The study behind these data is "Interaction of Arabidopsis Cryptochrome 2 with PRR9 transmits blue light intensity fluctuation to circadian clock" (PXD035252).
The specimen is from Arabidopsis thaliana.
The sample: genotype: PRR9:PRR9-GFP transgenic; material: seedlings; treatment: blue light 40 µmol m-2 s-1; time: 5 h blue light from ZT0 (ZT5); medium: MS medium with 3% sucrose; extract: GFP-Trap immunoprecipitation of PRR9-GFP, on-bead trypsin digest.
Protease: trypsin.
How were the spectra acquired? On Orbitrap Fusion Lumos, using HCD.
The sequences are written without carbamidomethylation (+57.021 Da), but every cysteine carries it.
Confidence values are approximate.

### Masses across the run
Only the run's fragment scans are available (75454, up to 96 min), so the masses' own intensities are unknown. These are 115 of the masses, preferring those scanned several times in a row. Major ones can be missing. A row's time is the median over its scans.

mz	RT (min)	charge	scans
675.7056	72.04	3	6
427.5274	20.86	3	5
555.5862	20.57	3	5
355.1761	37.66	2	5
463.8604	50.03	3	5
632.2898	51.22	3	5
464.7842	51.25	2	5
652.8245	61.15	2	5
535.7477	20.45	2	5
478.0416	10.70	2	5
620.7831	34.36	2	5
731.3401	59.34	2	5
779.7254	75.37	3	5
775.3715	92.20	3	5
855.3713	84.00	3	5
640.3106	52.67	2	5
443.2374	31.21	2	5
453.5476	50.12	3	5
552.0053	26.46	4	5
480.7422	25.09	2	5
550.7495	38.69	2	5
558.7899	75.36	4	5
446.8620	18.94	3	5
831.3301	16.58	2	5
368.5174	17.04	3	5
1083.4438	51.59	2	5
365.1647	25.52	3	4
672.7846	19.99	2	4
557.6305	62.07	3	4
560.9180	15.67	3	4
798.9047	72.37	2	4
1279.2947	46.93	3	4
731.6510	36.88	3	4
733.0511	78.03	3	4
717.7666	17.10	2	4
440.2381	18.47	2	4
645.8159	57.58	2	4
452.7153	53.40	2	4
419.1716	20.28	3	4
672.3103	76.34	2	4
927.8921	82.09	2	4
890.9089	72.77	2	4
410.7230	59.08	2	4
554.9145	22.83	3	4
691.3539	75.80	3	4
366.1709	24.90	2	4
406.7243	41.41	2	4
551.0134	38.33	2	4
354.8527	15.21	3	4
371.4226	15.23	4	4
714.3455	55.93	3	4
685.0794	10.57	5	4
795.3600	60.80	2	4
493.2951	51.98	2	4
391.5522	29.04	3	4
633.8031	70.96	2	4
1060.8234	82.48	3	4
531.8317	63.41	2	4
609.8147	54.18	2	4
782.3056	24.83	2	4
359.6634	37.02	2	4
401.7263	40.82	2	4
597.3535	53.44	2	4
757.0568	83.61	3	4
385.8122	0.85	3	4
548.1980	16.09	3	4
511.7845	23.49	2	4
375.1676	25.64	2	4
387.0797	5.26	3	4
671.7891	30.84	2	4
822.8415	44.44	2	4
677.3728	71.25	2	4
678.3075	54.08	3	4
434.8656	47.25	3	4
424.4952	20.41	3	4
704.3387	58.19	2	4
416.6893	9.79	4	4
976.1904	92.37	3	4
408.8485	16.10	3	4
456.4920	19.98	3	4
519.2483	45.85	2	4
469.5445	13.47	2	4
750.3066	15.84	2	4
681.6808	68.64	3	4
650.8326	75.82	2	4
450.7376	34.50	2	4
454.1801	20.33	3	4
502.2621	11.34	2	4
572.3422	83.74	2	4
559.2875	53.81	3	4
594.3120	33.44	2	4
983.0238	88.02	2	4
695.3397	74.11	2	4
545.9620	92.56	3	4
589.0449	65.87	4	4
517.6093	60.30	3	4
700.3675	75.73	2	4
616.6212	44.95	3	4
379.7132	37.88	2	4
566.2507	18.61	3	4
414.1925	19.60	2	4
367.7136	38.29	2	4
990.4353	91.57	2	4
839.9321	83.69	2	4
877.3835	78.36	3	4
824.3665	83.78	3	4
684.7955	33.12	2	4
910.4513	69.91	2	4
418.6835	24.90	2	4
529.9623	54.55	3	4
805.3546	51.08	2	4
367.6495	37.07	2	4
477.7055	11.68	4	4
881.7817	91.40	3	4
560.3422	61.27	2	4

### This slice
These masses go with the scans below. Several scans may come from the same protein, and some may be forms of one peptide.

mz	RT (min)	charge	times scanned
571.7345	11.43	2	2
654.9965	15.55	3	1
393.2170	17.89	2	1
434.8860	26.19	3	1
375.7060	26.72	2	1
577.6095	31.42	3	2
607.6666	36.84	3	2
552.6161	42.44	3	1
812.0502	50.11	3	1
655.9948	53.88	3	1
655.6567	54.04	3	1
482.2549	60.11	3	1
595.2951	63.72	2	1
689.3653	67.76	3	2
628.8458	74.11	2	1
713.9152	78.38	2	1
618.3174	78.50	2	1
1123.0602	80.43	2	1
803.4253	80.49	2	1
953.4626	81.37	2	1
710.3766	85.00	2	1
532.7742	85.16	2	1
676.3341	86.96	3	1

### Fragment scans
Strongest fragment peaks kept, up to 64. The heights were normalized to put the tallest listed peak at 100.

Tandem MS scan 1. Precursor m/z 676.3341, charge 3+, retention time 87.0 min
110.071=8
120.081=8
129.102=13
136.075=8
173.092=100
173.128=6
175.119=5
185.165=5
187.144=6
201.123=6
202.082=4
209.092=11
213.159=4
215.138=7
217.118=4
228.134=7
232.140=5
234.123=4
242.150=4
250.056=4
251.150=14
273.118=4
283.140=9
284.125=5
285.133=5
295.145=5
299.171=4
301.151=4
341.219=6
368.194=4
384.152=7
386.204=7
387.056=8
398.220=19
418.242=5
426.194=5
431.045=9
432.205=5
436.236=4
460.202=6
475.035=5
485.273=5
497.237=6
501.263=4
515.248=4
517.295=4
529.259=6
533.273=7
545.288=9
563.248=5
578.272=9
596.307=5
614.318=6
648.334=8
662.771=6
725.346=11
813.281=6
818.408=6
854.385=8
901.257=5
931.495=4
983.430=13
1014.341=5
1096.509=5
Leading candidate: YTKPAQELLEEFCSVGR - high
Protein: BEL1-like homeodomain protein 4 (BLH4, Q94KL5)
Fragment ions: imm(F) 120.08; imm(Y) 136.08; y(1) 175.12; y(2) 232.14; y(4) 418.24; y(5) 578.27; y(10)-H2O²⁺ 596.31; y(6) 725.35; b(7) 818.41; y(7) 854.39; b(8) 931.50; y(8) 983.43; y(9) 1096.51

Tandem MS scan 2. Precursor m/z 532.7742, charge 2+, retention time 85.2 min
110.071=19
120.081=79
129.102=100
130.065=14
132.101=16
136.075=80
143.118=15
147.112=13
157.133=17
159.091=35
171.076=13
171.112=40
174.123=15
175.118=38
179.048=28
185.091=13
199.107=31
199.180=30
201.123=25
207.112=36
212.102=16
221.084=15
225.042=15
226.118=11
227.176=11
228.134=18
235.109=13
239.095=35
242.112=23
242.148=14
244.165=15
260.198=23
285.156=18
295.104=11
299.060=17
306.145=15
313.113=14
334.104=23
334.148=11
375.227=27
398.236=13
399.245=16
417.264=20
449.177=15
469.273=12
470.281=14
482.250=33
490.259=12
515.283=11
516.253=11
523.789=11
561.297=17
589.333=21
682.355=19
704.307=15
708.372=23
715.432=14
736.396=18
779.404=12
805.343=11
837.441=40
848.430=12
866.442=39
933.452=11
Leading candidate: TPSAFWDKL - high
Protein: Long chain acyl-CoA synthetase 7, peroxisomal (LACS7, Q8LKS5)
Fragment ions: imm(F) 120.08; y(1) 132.10; imm(W) 159.09; a(2) 171.11; b(2) 199.11; y(2) 260.20; internal-SAF 306.15; y(3) 375.23; y(8)²⁺ 482.25; y(4) 561.30; internal-PSAFWD 704.31; y(5) 708.37; y(6) 779.40; b(7) 805.34; y(7)-H2O 848.43; y(7) 866.44; b(8) 933.45

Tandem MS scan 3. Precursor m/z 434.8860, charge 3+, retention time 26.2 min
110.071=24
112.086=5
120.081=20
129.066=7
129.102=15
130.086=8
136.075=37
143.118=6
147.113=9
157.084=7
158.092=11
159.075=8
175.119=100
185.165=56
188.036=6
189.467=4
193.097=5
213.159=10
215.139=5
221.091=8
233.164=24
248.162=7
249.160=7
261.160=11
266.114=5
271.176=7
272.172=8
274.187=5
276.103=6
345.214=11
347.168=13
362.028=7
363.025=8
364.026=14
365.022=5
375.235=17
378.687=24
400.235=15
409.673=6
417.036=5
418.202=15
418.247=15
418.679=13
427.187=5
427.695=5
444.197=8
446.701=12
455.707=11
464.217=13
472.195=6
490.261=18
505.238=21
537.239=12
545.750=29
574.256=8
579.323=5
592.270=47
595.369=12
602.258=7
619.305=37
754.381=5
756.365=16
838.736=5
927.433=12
Leading candidate: VIYGNHEDTVR - high
Protein: Mitogen-activated protein kinase kinase 5 (MKK5, Q8RXG3)
Fragment ions: imm(H) 110.07; imm(R-NH3) 112.09; imm(Y) 136.08; y(1)-NH3 158.09; y(1) 175.12; a(2) 185.17; internal-YG-CO 193.10; b(2) 213.16; internal-YG 221.09; y(2) 274.19; y(3) 375.24; y(6)²⁺ 378.69; y(7)-NH3²⁺ 427.19; b(8)-H2O²⁺ 455.71; y(8)²⁺ 464.22; internal-YGNH 472.20; y(4) 490.26; y(9)-NH3²⁺ 537.24; y(9)²⁺ 545.75; y(5) 619.31; y(6) 756.37; y(8) 927.43

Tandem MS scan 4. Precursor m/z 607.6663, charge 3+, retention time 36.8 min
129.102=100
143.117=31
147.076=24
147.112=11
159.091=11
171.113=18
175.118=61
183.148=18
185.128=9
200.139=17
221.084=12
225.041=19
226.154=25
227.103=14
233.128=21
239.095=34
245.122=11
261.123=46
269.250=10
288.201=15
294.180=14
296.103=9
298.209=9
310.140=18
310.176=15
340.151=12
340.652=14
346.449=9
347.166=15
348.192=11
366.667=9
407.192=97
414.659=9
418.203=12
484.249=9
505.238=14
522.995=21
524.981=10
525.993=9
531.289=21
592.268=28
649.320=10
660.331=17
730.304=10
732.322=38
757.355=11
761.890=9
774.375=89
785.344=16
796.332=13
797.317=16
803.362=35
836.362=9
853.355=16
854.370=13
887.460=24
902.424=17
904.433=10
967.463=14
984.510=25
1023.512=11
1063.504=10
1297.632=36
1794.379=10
Leading candidate: VAKPKPESPINENEIR - high
Protein: DNA/RNA-binding protein Alba-like domain-containing protein (AXX17_At3g06940, A0A178V8F0)
Fragment ions: a(2) 143.12; b(2) 171.11; y(1) 175.12; y(2) 288.20; y(8)-NH3²⁺ 484.25; y(4) 531.29; y(11)²⁺ 649.32; y(5) 660.33; y(6)-NH3 757.36; y(13)²⁺ 761.89; y(6) 774.38; y(7) 887.46; y(8) 984.51; y(11) 1297.63

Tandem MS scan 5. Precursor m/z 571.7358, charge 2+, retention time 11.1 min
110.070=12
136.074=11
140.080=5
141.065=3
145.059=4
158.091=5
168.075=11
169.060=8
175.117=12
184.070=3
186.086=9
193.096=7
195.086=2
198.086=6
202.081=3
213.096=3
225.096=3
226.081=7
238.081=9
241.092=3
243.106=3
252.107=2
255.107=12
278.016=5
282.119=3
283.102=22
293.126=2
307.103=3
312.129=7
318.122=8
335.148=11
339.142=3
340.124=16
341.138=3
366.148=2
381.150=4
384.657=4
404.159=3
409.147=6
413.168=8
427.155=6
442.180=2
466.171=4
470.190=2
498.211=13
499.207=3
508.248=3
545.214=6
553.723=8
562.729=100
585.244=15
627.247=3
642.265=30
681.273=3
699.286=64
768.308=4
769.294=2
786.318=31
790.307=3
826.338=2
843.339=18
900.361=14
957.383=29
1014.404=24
Leading candidate: QGGGGSGGSYCR - high
Protein: Glycine-rich protein 3 (GRP3, Q9SL15)
Fragment ions: imm(Y) 136.07; internal-GS 145.06; a(2) 158.09; b(2)-H2O 168.08; b(2)-NH3 169.06; y(1) 175.12; internal-GGS-H2O 184.07; b(2) 186.09; internal-GGS 202.08; b(3)-H2O 225.10; b(3)-NH3 226.08; b(3) 243.11; b(4)-H2O 282.12; b(4)-NH3 283.10; y(2)-NH3 318.12; y(2) 335.15; b(5)-H2O 339.14; b(5)-NH3 340.12; y(6)-H2O²⁺ 341.14; y(7)-H2O²⁺ 384.66; y(8)-H2O²⁺ 413.17; b(6)-NH3 427.16; y(10)-H2O²⁺ 470.19; y(3) 498.21; parent-H2O²⁺ 562.73; y(4) 585.24; b(9)-H2O 627.25; y(5) 642.27; y(6)-H2O 681.27; y(6) 699.29; y(7)-H2O 768.31; y(7)-NH3 769.29; y(7) 786.32; b(10)-H2O 790.31; y(8) 843.34; y(9) 900.36; y(10) 957.38; y(11) 1014.40

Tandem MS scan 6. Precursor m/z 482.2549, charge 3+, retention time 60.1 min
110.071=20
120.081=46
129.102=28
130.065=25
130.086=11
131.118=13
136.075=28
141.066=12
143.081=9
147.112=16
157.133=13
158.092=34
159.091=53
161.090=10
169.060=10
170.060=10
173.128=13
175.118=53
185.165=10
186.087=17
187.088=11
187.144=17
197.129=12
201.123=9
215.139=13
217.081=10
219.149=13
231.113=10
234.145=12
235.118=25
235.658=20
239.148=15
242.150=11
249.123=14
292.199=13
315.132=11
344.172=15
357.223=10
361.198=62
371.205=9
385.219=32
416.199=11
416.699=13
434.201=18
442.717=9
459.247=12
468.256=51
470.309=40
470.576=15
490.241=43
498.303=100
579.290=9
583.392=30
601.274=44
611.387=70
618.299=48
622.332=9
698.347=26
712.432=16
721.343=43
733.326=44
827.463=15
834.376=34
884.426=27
Leading candidate: VREILTDQEWR - high
Protein: Chaperone DnaJ-domain superfamily protein (At5g22080, Q9C580)
Fragment ions: b(2)-NH3²⁺ 120.08; y(1)-NH3 158.09; imm(W) 159.09; y(1) 175.12; internal-LT-CO 187.14; internal-LT-H2O 197.13; internal-LT 215.14; internal-TD 217.08; b(2)-NH3 239.15; y(2)-NH3 344.17; a(3) 357.22; y(2) 361.20; b(3) 385.22; a(4) 470.31; y(3) 490.24; b(4) 498.30; a(5) 583.39; y(4)-NH3 601.27; b(5) 611.39; y(4) 618.30; b(6) 712.43; y(5) 733.33; b(7) 827.46; y(6) 834.38

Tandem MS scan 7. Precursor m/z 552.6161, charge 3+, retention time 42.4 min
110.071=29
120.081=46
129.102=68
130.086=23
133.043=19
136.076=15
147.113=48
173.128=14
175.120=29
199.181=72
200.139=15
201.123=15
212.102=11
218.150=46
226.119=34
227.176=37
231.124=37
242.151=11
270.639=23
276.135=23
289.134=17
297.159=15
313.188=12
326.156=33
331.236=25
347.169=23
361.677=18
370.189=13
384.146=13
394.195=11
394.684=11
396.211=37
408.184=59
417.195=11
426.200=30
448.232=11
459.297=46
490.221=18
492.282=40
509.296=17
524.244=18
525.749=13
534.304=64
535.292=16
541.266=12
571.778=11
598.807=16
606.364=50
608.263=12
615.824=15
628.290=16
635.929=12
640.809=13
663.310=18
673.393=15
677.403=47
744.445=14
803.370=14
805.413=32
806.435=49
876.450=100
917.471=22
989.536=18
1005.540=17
Leading candidate: CKHPQAQEAFGALAK - high
Protein: Chaperone DnaJ-domain superfamily protein (At5g22080, Q9C580)
Fragment ions: imm(H) 110.07; imm(F) 120.08; y(1)-H2O 129.10; y(1)-NH3 130.09; a(1) 133.04; y(1) 147.11; y(2)-H2O 200.14; y(2)-NH3 201.12; y(2) 218.15; internal-PQ 226.12; internal-GAL 242.15; internal-AFG 276.14; b(2) 289.13; internal-PQA 297.16; internal-GALA 313.19; b(5)²⁺ 326.16; y(3) 331.24; b(6)²⁺ 361.68; b(3)-H2O 408.18; b(7)-NH3²⁺ 417.20; b(3) 426.20; y(5) 459.30; b(8)²⁺ 490.22; b(9)²⁺ 525.75; y(6) 606.36; y(12)²⁺ 615.82; b(12)²⁺ 663.31; y(7) 677.40; y(8) 806.44; y(9)-NH3 917.47; y(10) 1005.54

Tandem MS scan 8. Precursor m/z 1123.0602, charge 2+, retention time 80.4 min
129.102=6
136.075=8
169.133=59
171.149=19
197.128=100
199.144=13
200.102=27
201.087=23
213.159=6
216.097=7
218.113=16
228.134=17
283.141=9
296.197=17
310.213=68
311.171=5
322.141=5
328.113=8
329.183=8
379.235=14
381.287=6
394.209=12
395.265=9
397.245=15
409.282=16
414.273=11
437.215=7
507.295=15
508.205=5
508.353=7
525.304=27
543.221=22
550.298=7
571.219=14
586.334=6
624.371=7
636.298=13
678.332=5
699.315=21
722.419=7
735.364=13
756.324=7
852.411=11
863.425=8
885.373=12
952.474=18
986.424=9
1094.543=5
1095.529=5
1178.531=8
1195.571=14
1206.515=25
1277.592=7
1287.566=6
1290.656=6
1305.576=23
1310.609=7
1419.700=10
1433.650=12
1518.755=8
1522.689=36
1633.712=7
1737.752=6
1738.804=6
Leading candidate: VVPVLSQPDDGWKGETGYVQA - fairly high
Protein: F9L1.8 protein (FNRL, Q9XI55)
Fragment ions: imm(Y) 136.08; a(2) 171.15; b(2) 199.14; y(2)-H2O 200.10; y(2)-NH3 201.09; y(2) 218.11; b(3) 296.20; internal-PVL 310.21; internal-LSQ-H2O 311.17; internal-TGY 322.14; internal-PDD 328.11; internal-LSQ 329.18; b(4) 395.27; internal-PVLS 397.25; internal-VPVL 409.28; b(5) 508.35; internal-PVLSQ 525.30; internal-PDDGW 571.22; y(9) 952.47; y(11)-NH3 1178.53; y(11) 1195.57; y(12) 1310.61; y(14) 1522.69; y(15)-NH3 1633.71; y(16) 1737.75

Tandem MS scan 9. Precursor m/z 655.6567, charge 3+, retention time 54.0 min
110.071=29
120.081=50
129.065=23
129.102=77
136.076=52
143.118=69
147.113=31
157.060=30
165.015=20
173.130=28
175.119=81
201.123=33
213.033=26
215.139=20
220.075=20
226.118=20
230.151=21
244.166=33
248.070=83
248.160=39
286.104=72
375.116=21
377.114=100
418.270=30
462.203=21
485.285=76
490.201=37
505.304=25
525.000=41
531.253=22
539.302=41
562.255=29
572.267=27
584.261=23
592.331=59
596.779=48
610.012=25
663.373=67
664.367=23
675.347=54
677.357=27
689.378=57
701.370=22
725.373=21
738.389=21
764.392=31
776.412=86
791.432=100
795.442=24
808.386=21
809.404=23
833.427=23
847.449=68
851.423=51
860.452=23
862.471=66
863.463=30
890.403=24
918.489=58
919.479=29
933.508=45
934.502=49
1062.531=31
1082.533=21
Leading candidate: SCELLGDKEAAGAASSGLTK - high
Protein: BEL1-like homeodomain protein 4 (BLH4, Q94KL5)
Fragment ions: y(1)-H2O 129.10; y(1) 147.11; y(4)-NH3²⁺ 201.12; a(2) 220.08; y(2)-H2O 230.15; b(2) 248.07; y(2) 248.16; b(3) 377.11; y(4) 418.27; a(4) 462.20; b(4) 490.20; y(5) 505.30; y(6) 592.33; y(7) 663.37; y(16)²⁺ 738.39; y(9) 791.43; y(10) 862.47; y(11) 933.51; y(12) 1062.53

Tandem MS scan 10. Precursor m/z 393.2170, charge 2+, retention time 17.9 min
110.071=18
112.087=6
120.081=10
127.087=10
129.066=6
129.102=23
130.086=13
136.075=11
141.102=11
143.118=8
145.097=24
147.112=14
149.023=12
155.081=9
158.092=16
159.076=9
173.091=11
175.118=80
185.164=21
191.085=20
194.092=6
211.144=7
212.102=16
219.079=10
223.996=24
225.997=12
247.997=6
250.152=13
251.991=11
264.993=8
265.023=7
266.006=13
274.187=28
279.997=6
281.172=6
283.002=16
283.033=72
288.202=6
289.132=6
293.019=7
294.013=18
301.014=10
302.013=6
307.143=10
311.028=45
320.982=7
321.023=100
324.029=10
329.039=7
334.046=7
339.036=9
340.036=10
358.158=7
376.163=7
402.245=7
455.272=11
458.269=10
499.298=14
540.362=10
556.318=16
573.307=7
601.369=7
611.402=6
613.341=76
Leading candidate: ATGGPNLR - high
Protein: Mitogen-activated protein kinase kinase 5 (MKK5, Q8RXG3)
Fragment ions: imm(R-NH3) 112.09; a(2) 145.10; b(2)-H2O 155.08; y(1)-NH3 158.09; b(2) 173.09; y(1) 175.12; b(3)-H2O 212.10; y(4)²⁺ 250.15; y(2) 288.20; y(3) 402.25; y(4) 499.30; y(5) 556.32; y(6) 613.34

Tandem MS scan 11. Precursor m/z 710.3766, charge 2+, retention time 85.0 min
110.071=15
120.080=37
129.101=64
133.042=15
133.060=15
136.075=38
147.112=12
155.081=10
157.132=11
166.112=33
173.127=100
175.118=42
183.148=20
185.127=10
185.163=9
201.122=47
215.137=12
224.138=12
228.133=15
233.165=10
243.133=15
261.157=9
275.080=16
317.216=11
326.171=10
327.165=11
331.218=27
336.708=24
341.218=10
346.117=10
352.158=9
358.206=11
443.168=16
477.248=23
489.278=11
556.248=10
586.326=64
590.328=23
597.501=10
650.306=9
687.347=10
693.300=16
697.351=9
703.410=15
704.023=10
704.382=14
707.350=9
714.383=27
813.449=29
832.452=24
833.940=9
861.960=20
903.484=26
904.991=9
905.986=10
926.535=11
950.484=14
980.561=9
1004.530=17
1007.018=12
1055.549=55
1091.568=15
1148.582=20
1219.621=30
Leading candidate: SIAGSTAEILCGLK - high
Protein: F9L1.8 protein (FNRL, Q9XI55)
Fragment ions: y(1)-H2O 129.10; imm(C(cam)) 133.04; y(1) 147.11; a(2) 173.13; b(2) 201.12; y(3) 317.22; y(4) 477.25; y(5) 590.33; y(6) 703.41; y(7) 832.45; y(8) 903.48; y(9) 1004.53; y(10) 1091.57; y(11) 1148.58; y(12) 1219.62

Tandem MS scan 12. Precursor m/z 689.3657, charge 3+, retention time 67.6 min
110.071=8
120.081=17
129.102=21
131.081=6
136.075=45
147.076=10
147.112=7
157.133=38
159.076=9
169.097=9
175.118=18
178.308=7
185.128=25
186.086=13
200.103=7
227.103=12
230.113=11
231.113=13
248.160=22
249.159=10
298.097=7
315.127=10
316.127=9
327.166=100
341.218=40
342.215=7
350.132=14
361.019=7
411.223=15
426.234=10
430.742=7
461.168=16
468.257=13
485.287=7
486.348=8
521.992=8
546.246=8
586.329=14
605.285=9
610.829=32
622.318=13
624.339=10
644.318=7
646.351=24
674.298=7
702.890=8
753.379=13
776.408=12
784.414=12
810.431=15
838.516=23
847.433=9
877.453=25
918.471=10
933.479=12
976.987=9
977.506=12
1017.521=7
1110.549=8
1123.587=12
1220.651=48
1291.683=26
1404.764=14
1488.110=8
Leading candidate: LAQGEYIAPEKIENVYTK - high
Protein: Long chain acyl-CoA synthetase 7, peroxisomal (LACS7, Q8LKS5)
Fragment ions: y(1)-H2O 129.10; imm(Y) 136.08; y(1) 147.11; a(2) 157.13; b(2) 185.13; y(2) 248.16; internal-QGE 315.13; internal-GEY 350.13; y(3) 411.22; internal-APEK 426.23; y(10)²⁺ 610.83; y(5) 624.34; y(11)²⁺ 646.35; y(12)²⁺ 702.89; y(6) 753.38; y(13)²⁺ 784.41; y(15)²⁺ 877.45; y(17)²⁺ 976.99; y(9) 1123.59; y(10) 1220.65; y(11) 1291.68; y(12) 1404.76

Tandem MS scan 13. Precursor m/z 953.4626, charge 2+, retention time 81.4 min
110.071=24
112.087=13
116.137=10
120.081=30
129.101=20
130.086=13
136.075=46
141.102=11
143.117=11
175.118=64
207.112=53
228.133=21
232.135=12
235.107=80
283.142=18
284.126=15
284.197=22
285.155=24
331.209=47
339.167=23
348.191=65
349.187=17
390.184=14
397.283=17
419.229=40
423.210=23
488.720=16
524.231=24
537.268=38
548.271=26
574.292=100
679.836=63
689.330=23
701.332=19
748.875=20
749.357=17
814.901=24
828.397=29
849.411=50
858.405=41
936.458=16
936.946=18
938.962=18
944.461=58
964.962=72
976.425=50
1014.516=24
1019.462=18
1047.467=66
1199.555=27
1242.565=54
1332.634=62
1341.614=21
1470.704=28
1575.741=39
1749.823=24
Leading candidate: SFLAEVGEVERDNEVGR - fairly high
Protein: Chaperone DnaJ-domain superfamily protein (At5g22080, Q9C580)
Fragment ions: imm(R-NH3) 112.09; imm(F) 120.08; y(1) 175.12; a(2) 207.11; b(2) 235.11; y(3) 331.21; b(3) 348.19; b(4) 419.23; y(9)²⁺ 537.27; b(5) 548.27; y(5) 574.29; y(12)²⁺ 679.84; y(6) 689.33; y(7)-NH3 828.40; parent-H2O²⁺ 944.46; y(11)-NH3 1242.57; b(12) 1332.63; y(13)-NH3 1470.70; b(14) 1575.74

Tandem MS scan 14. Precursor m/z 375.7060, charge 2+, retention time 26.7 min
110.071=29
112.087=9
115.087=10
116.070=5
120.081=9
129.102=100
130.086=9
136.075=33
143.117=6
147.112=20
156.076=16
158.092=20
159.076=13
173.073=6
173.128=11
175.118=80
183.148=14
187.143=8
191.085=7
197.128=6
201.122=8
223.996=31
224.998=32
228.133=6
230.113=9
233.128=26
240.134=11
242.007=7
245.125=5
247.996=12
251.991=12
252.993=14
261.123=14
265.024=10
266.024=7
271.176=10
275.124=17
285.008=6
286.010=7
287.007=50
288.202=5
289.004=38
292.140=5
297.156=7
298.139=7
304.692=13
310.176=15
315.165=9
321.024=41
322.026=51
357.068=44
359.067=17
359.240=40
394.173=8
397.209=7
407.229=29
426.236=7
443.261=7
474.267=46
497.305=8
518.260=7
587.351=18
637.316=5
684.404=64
Leading candidate: no reliable match

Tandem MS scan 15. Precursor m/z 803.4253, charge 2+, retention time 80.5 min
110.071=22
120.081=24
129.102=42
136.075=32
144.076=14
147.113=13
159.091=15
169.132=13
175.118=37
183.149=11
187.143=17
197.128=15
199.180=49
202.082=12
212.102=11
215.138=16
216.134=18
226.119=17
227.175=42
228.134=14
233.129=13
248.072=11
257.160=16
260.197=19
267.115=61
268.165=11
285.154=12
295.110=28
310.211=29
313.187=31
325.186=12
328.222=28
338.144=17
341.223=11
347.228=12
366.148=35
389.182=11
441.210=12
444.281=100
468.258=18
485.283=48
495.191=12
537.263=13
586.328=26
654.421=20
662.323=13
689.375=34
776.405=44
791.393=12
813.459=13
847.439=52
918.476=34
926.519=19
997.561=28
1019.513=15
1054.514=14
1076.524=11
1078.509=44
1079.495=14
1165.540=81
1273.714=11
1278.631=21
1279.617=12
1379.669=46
Leading candidate: MYAEIAASNPIPSKL at M+1 - high
Protein: Long chain acyl-CoA synthetase 7, peroxisomal (LACS7, Q8LKS5)
Fragment ions: imm(Y) 136.08; y(2) 260.20; a(2) 267.12; b(2) 295.11; internal-PSK 313.19; internal-NPI 325.19; y(3) 347.23; b(3) 366.15; y(4) 444.28; b(4) 495.19; y(6) 654.42; y(9) 926.52; y(10) 997.56

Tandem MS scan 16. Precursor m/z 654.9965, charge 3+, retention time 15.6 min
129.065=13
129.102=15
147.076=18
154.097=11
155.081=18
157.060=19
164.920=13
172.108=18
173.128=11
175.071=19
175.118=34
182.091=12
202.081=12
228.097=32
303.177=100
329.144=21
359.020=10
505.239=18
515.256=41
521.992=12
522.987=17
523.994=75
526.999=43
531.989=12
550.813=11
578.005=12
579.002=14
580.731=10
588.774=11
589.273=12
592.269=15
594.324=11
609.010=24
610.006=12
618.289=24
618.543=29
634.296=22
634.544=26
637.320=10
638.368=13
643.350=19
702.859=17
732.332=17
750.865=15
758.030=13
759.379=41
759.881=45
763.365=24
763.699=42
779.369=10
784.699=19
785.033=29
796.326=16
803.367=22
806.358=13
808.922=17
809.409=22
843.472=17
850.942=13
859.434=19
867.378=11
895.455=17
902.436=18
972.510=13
Leading candidate: SSATVNSESKETVKPDQR - high
Protein: Glycine-rich protein 3 (GRP3, Q9SL15)
Fragment ions: a(2) 147.08; b(2)-H2O 157.06; b(2) 175.07; y(1) 175.12; b(3)-H2O 228.10; y(2) 303.18; b(4)-H2O 329.14; y(4) 515.26; y(9)²⁺ 550.81; y(10)²⁺ 594.32; y(5) 643.35; y(13)-NH3²⁺ 750.87; y(13)²⁺ 759.38; y(13)²⁺ M+1 759.88; y(14)²⁺ 808.92; y(7) 843.47; y(15)²⁺ 859.43; y(8) 972.51

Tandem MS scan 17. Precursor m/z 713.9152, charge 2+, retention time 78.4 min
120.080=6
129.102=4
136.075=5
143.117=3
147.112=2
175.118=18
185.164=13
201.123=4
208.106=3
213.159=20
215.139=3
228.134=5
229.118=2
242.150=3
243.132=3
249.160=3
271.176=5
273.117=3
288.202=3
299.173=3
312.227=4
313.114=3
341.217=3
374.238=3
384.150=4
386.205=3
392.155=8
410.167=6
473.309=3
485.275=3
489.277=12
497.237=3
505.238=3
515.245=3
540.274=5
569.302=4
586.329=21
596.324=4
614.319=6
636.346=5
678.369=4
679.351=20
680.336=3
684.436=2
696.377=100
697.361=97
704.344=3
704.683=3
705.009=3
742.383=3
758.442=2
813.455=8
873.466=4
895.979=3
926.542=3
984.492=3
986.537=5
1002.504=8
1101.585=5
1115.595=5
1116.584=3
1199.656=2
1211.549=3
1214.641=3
Leading candidate: VLVIEDGEVVNLK - fairly high
Protein: Glutamine--fructose-6-phosphate aminotransferase [isomerizing] 1 (GFAT1, Q9LIP9)
Fragment ions: y(1)-H2O 129.10; y(1) 147.11; a(2) 185.16; b(2) 213.16; b(3) 312.23; y(3) 374.24; y(4) 473.31; y(7) 758.44; y(8) 873.47; y(9)-H2O 984.49; y(9) 1002.50; y(10) 1115.60

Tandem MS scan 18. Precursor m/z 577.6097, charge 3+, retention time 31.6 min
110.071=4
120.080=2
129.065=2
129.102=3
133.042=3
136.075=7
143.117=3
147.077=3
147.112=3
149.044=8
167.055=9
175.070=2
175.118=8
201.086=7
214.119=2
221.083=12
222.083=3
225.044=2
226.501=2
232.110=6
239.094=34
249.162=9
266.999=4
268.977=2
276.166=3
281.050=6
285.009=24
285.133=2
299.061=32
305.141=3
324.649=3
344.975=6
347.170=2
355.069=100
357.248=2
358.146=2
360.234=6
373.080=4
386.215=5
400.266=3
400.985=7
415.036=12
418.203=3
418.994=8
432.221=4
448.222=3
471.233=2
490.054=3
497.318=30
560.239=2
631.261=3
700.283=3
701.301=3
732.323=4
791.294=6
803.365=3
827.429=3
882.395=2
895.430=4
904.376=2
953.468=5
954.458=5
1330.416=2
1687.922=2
Leading candidate: HFVSCCLQSDPPKR - high
Protein: Mitogen-activated protein kinase kinase 5 (MKK5, Q8RXG3)
Fragment ions: imm(H) 110.07; imm(F) 120.08; imm(C(cam)) 133.04; y(1) 175.12; y(4)²⁺ 249.16; b(2) 285.13; y(3) 400.27; b(4) 471.23; y(4) 497.32; b(9)²⁺ 560.24; b(5) 631.26; b(6) 791.29; y(7) 827.43; b(7) 904.38

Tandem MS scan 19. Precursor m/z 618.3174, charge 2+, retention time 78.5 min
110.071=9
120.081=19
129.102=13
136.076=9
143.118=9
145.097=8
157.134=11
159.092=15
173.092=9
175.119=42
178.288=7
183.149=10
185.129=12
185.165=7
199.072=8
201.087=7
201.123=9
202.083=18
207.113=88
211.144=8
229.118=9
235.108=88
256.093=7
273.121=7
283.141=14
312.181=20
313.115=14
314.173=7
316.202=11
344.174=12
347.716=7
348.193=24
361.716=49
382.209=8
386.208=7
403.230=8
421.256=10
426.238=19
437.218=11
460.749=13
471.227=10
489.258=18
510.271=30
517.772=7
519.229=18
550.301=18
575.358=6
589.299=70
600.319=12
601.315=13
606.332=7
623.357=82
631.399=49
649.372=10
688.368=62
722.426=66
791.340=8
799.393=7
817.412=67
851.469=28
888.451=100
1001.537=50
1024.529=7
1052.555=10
Relative to scan 13, the neutral mass is about 670.29 Da lighter. Recurring here: scan 13's b(2), b(3) and y(1).
Leading candidate: SFLAEVGEVER - high
Protein: Chaperone DnaJ-domain superfamily protein (At5g22080, Q9C580)
Fragment ions: imm(F) 120.08; internal-LA-CO 157.13; internal-AE-CO 173.09; y(1) 175.12; internal-LA 185.13; internal-AE 201.09; a(2) 207.11; b(2) 235.11; internal-LAE 314.17; b(3) 348.19; y(3)-NH3 386.21; y(3) 403.23; y(5) 589.30; y(6) 688.37; y(7)-H2O 799.39; y(7) 817.41; y(8) 888.45; y(9) 1001.54

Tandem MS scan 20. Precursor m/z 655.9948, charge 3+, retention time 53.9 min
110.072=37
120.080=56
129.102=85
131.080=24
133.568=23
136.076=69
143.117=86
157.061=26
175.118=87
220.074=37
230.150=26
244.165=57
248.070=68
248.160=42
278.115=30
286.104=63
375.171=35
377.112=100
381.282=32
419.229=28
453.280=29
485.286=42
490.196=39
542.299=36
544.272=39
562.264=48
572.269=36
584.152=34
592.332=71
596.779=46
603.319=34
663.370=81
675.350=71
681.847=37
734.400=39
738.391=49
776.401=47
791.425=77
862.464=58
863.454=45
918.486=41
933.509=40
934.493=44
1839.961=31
Leading candidate: SCELLGDKEAAGAASSGLTK at M+1 - high
Protein: BEL1-like homeodomain protein 4 (BLH4, Q94KL5)
Fragment ions: y(1)-H2O 129.10; a(2) 220.07; y(2)-H2O 230.15; b(2) 248.07; y(2) 248.16; b(3) 377.11; b(4) 490.20; y(6) 592.33; y(7) 663.37; y(15)²⁺ 681.85; y(8) 734.40; y(16)²⁺ 738.39; y(9) 791.43; y(10) 862.46; y(11) 933.51

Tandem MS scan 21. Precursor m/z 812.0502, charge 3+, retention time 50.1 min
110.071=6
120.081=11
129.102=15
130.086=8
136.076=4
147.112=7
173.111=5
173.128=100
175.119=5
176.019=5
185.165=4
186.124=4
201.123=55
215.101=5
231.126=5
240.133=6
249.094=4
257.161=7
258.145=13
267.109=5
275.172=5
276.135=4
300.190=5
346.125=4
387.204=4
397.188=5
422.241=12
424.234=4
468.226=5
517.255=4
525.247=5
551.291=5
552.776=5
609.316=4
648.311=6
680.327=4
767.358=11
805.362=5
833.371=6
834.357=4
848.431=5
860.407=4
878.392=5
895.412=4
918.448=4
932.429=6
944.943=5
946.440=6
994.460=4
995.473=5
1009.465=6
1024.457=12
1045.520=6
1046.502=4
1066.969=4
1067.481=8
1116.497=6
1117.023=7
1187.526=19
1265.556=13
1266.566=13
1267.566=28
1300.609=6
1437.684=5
Leading candidate: SLVDEGKHEHIYEQSEEFQK at M+2 - high
Protein: Chaperone DnaJ-domain superfamily protein (At5g22080, Q9C580)
Fragment ions: imm(H) 110.07; imm(F) 120.08; y(1)-H2O 129.10; y(1)-NH3 130.09; imm(Y) 136.08; y(1) 147.11; a(2) 173.13; internal-GK 186.12; b(2) 201.12; internal-VD 215.10; y(2)-H2O 257.16; y(2)-NH3 258.15; internal-HE 267.11; y(2) 275.17; internal-FQ 276.14; b(3) 300.19; internal-SEE 346.13; y(3) 422.24; internal-HEHI 517.26; y(4) 551.29; y(5) 680.33; y(6) 767.36; b(8)-H2O 848.43; y(7)-NH3 878.39; y(7) 895.41; b(16)-H2O²⁺ 932.43; y(15)²⁺ 944.94; b(9) 995.47; y(16)²⁺ 1009.47; y(8) 1024.46; y(17)²⁺ 1066.97; y(18)²⁺ 1116.50; y(9) 1187.53; y(10) 1300.61; y(11) 1437.68

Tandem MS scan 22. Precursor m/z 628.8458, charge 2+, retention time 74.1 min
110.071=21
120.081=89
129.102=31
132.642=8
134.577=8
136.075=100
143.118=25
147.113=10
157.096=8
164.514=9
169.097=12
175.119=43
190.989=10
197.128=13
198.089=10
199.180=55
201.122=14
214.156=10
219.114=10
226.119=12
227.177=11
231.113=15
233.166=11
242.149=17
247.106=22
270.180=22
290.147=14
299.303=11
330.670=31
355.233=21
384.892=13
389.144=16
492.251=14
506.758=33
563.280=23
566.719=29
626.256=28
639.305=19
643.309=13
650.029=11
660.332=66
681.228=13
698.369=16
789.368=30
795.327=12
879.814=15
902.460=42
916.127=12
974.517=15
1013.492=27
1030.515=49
Leading candidate: LIQLEQELDR - high
Protein: Large ribosomal subunit protein uL29c (AT9943_LOCUS23115, A0A7G2FIY7)
Fragment ions: y(1) 175.12; a(2) 199.18; b(2) 227.18; y(2) 290.15; y(5)²⁺ 330.67; b(3) 355.23; y(8)-H2O²⁺ 506.76; y(5)-NH3 643.31; y(5) 660.33; y(6) 789.37; y(7) 902.46; y(8)-NH3 1013.49; y(8) 1030.52

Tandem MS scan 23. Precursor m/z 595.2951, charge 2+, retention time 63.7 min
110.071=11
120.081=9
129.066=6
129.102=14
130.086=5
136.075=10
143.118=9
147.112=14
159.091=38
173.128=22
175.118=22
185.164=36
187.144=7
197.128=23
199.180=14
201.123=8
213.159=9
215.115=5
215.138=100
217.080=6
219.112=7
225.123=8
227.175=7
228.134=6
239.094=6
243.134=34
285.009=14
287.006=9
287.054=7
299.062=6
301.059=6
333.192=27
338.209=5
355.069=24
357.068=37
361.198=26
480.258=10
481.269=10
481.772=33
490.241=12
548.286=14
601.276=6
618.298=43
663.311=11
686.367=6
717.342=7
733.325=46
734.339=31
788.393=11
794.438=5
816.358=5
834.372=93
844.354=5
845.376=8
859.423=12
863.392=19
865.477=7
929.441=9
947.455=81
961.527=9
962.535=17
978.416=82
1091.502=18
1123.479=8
Against scan 6, the neutral mass is about 255.17 Da lighter. Recurring here: scan 6's y(1), y(2), y(3), y(4), y(5) and y(6). Shifted by that mass: scan 6's b(4) to 243.13 (b(2) here).
Leading candidate: EILTDQEWR - high
Protein: Chaperone DnaJ-domain superfamily protein (At5g22080, Q9C580)
Fragment ions: imm(W) 159.09; y(1) 175.12; internal-IL-CO 199.18; a(2) 215.14; internal-TD 217.08; b(2)-H2O 225.12; internal-IL 227.18; b(2) 243.13; b(3)-H2O 338.21; y(2) 361.20; y(3) 490.24; y(4)-NH3 601.28; y(4) 618.30; y(5) 733.33; y(6)-H2O 816.36; y(6) 834.37; y(7)-H2O 929.44; y(7) 947.46
Likely co-fragmented peptide: VLDEADEMLR [z=2] - b(2) 213.16; y(4) 548.29; y(5) 663.31; y(7) 863.39; y(8) 978.42; y(9) 1091.50

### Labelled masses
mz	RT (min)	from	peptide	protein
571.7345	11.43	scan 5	QGGGGSGGSYCR	GRP3
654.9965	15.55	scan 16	SSATVNSESKETVKPDQR	GRP3
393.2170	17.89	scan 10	ATGGPNLR	MKK5
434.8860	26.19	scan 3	VIYGNHEDTVR	MKK5
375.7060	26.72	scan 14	unassigned	-
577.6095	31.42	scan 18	HFVSCCLQSDPPKR	MKK5
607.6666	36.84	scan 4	VAKPKPESPINENEIR	DNA/RNA-binding protein Alba-like domain-containing protein (A0A178V8F0)
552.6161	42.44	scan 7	CKHPQAQEAFGALAK	Chaperone DnaJ-domain superfamily protein (Q9C580)
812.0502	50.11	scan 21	SLVDEGKHEHIYEQSEEFQK at M+2	Chaperone DnaJ-domain superfamily protein (Q9C580)
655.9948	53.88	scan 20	SCELLGDKEAAGAASSGLTK at M+1	BLH4
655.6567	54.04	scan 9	SCELLGDKEAAGAASSGLTK	BLH4
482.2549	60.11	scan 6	VREILTDQEWR	Chaperone DnaJ-domain superfamily protein (Q9C580)
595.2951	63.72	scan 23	EILTDQEWR	Chaperone DnaJ-domain superfamily protein (Q9C580)
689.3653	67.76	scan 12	LAQGEYIAPEKIENVYTK	LACS7
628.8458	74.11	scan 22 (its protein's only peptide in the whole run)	LIQLEQELDR	Large ribosomal subunit protein uL29c (A0A7G2FIY7) (rests on one peptide)
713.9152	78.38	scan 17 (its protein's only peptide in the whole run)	VLVIEDGEVVNLK	GFAT1 (rests on one peptide)
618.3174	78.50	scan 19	SFLAEVGEVER	Chaperone DnaJ-domain superfamily protein (Q9C580)
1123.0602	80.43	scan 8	VVPVLSQPDDGWKGETGYVQA	FNRL
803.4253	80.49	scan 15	MYAEIAASNPIPSKL at M+1	LACS7
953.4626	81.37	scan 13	SFLAEVGEVERDNEVGR	Chaperone DnaJ-domain superfamily protein (Q9C580)
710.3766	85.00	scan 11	SIAGSTAEILCGLK	FNRL
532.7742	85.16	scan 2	TPSAFWDKL	LACS7
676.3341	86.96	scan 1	YTKPAQELLEEFCSVGR	BLH4

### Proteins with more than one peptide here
- Scans 1, 9 and 20: 2 peptides of BEL1-like homeodomain protein 4 (BLH4, Q94KL5). These scans cover residues 243-259 and 376-395 of its 627 residues.
- Scans 2, 12 and 15: 3 peptides of Long chain acyl-CoA synthetase 7, peroxisomal (LACS7, Q8LKS5). These scans cover residues 397-405, 555-572 and 686-700 of its 700 residues.
- Scans 3, 10 and 18: 3 peptides of Mitogen-activated protein kinase kinase 5 (MKK5, Q8RXG3). These scans cover residues 100-110, 300-313 and 328-335 of its 348 residues.
- Scans 5 and 16: 2 peptides of Glycine-rich protein 3 (GRP3, Q9SL15). These scans cover residues 25-42 and 106-117 of its 145 residues.
- Scans 6, 7, 13, 19, 21 and 23: 6 peptides of Chaperone DnaJ-domain superfamily protein (At5g22080, Q9C580). These scans cover residues 14-30, 70-84, 127-146 and 152-162 of its 246 residues.
- Scans 8 and 11: 2 peptides of F9L1.8 protein (FNRL, Q9XI55). These scans cover residues 131-144 and 229-249 of its 295 residues.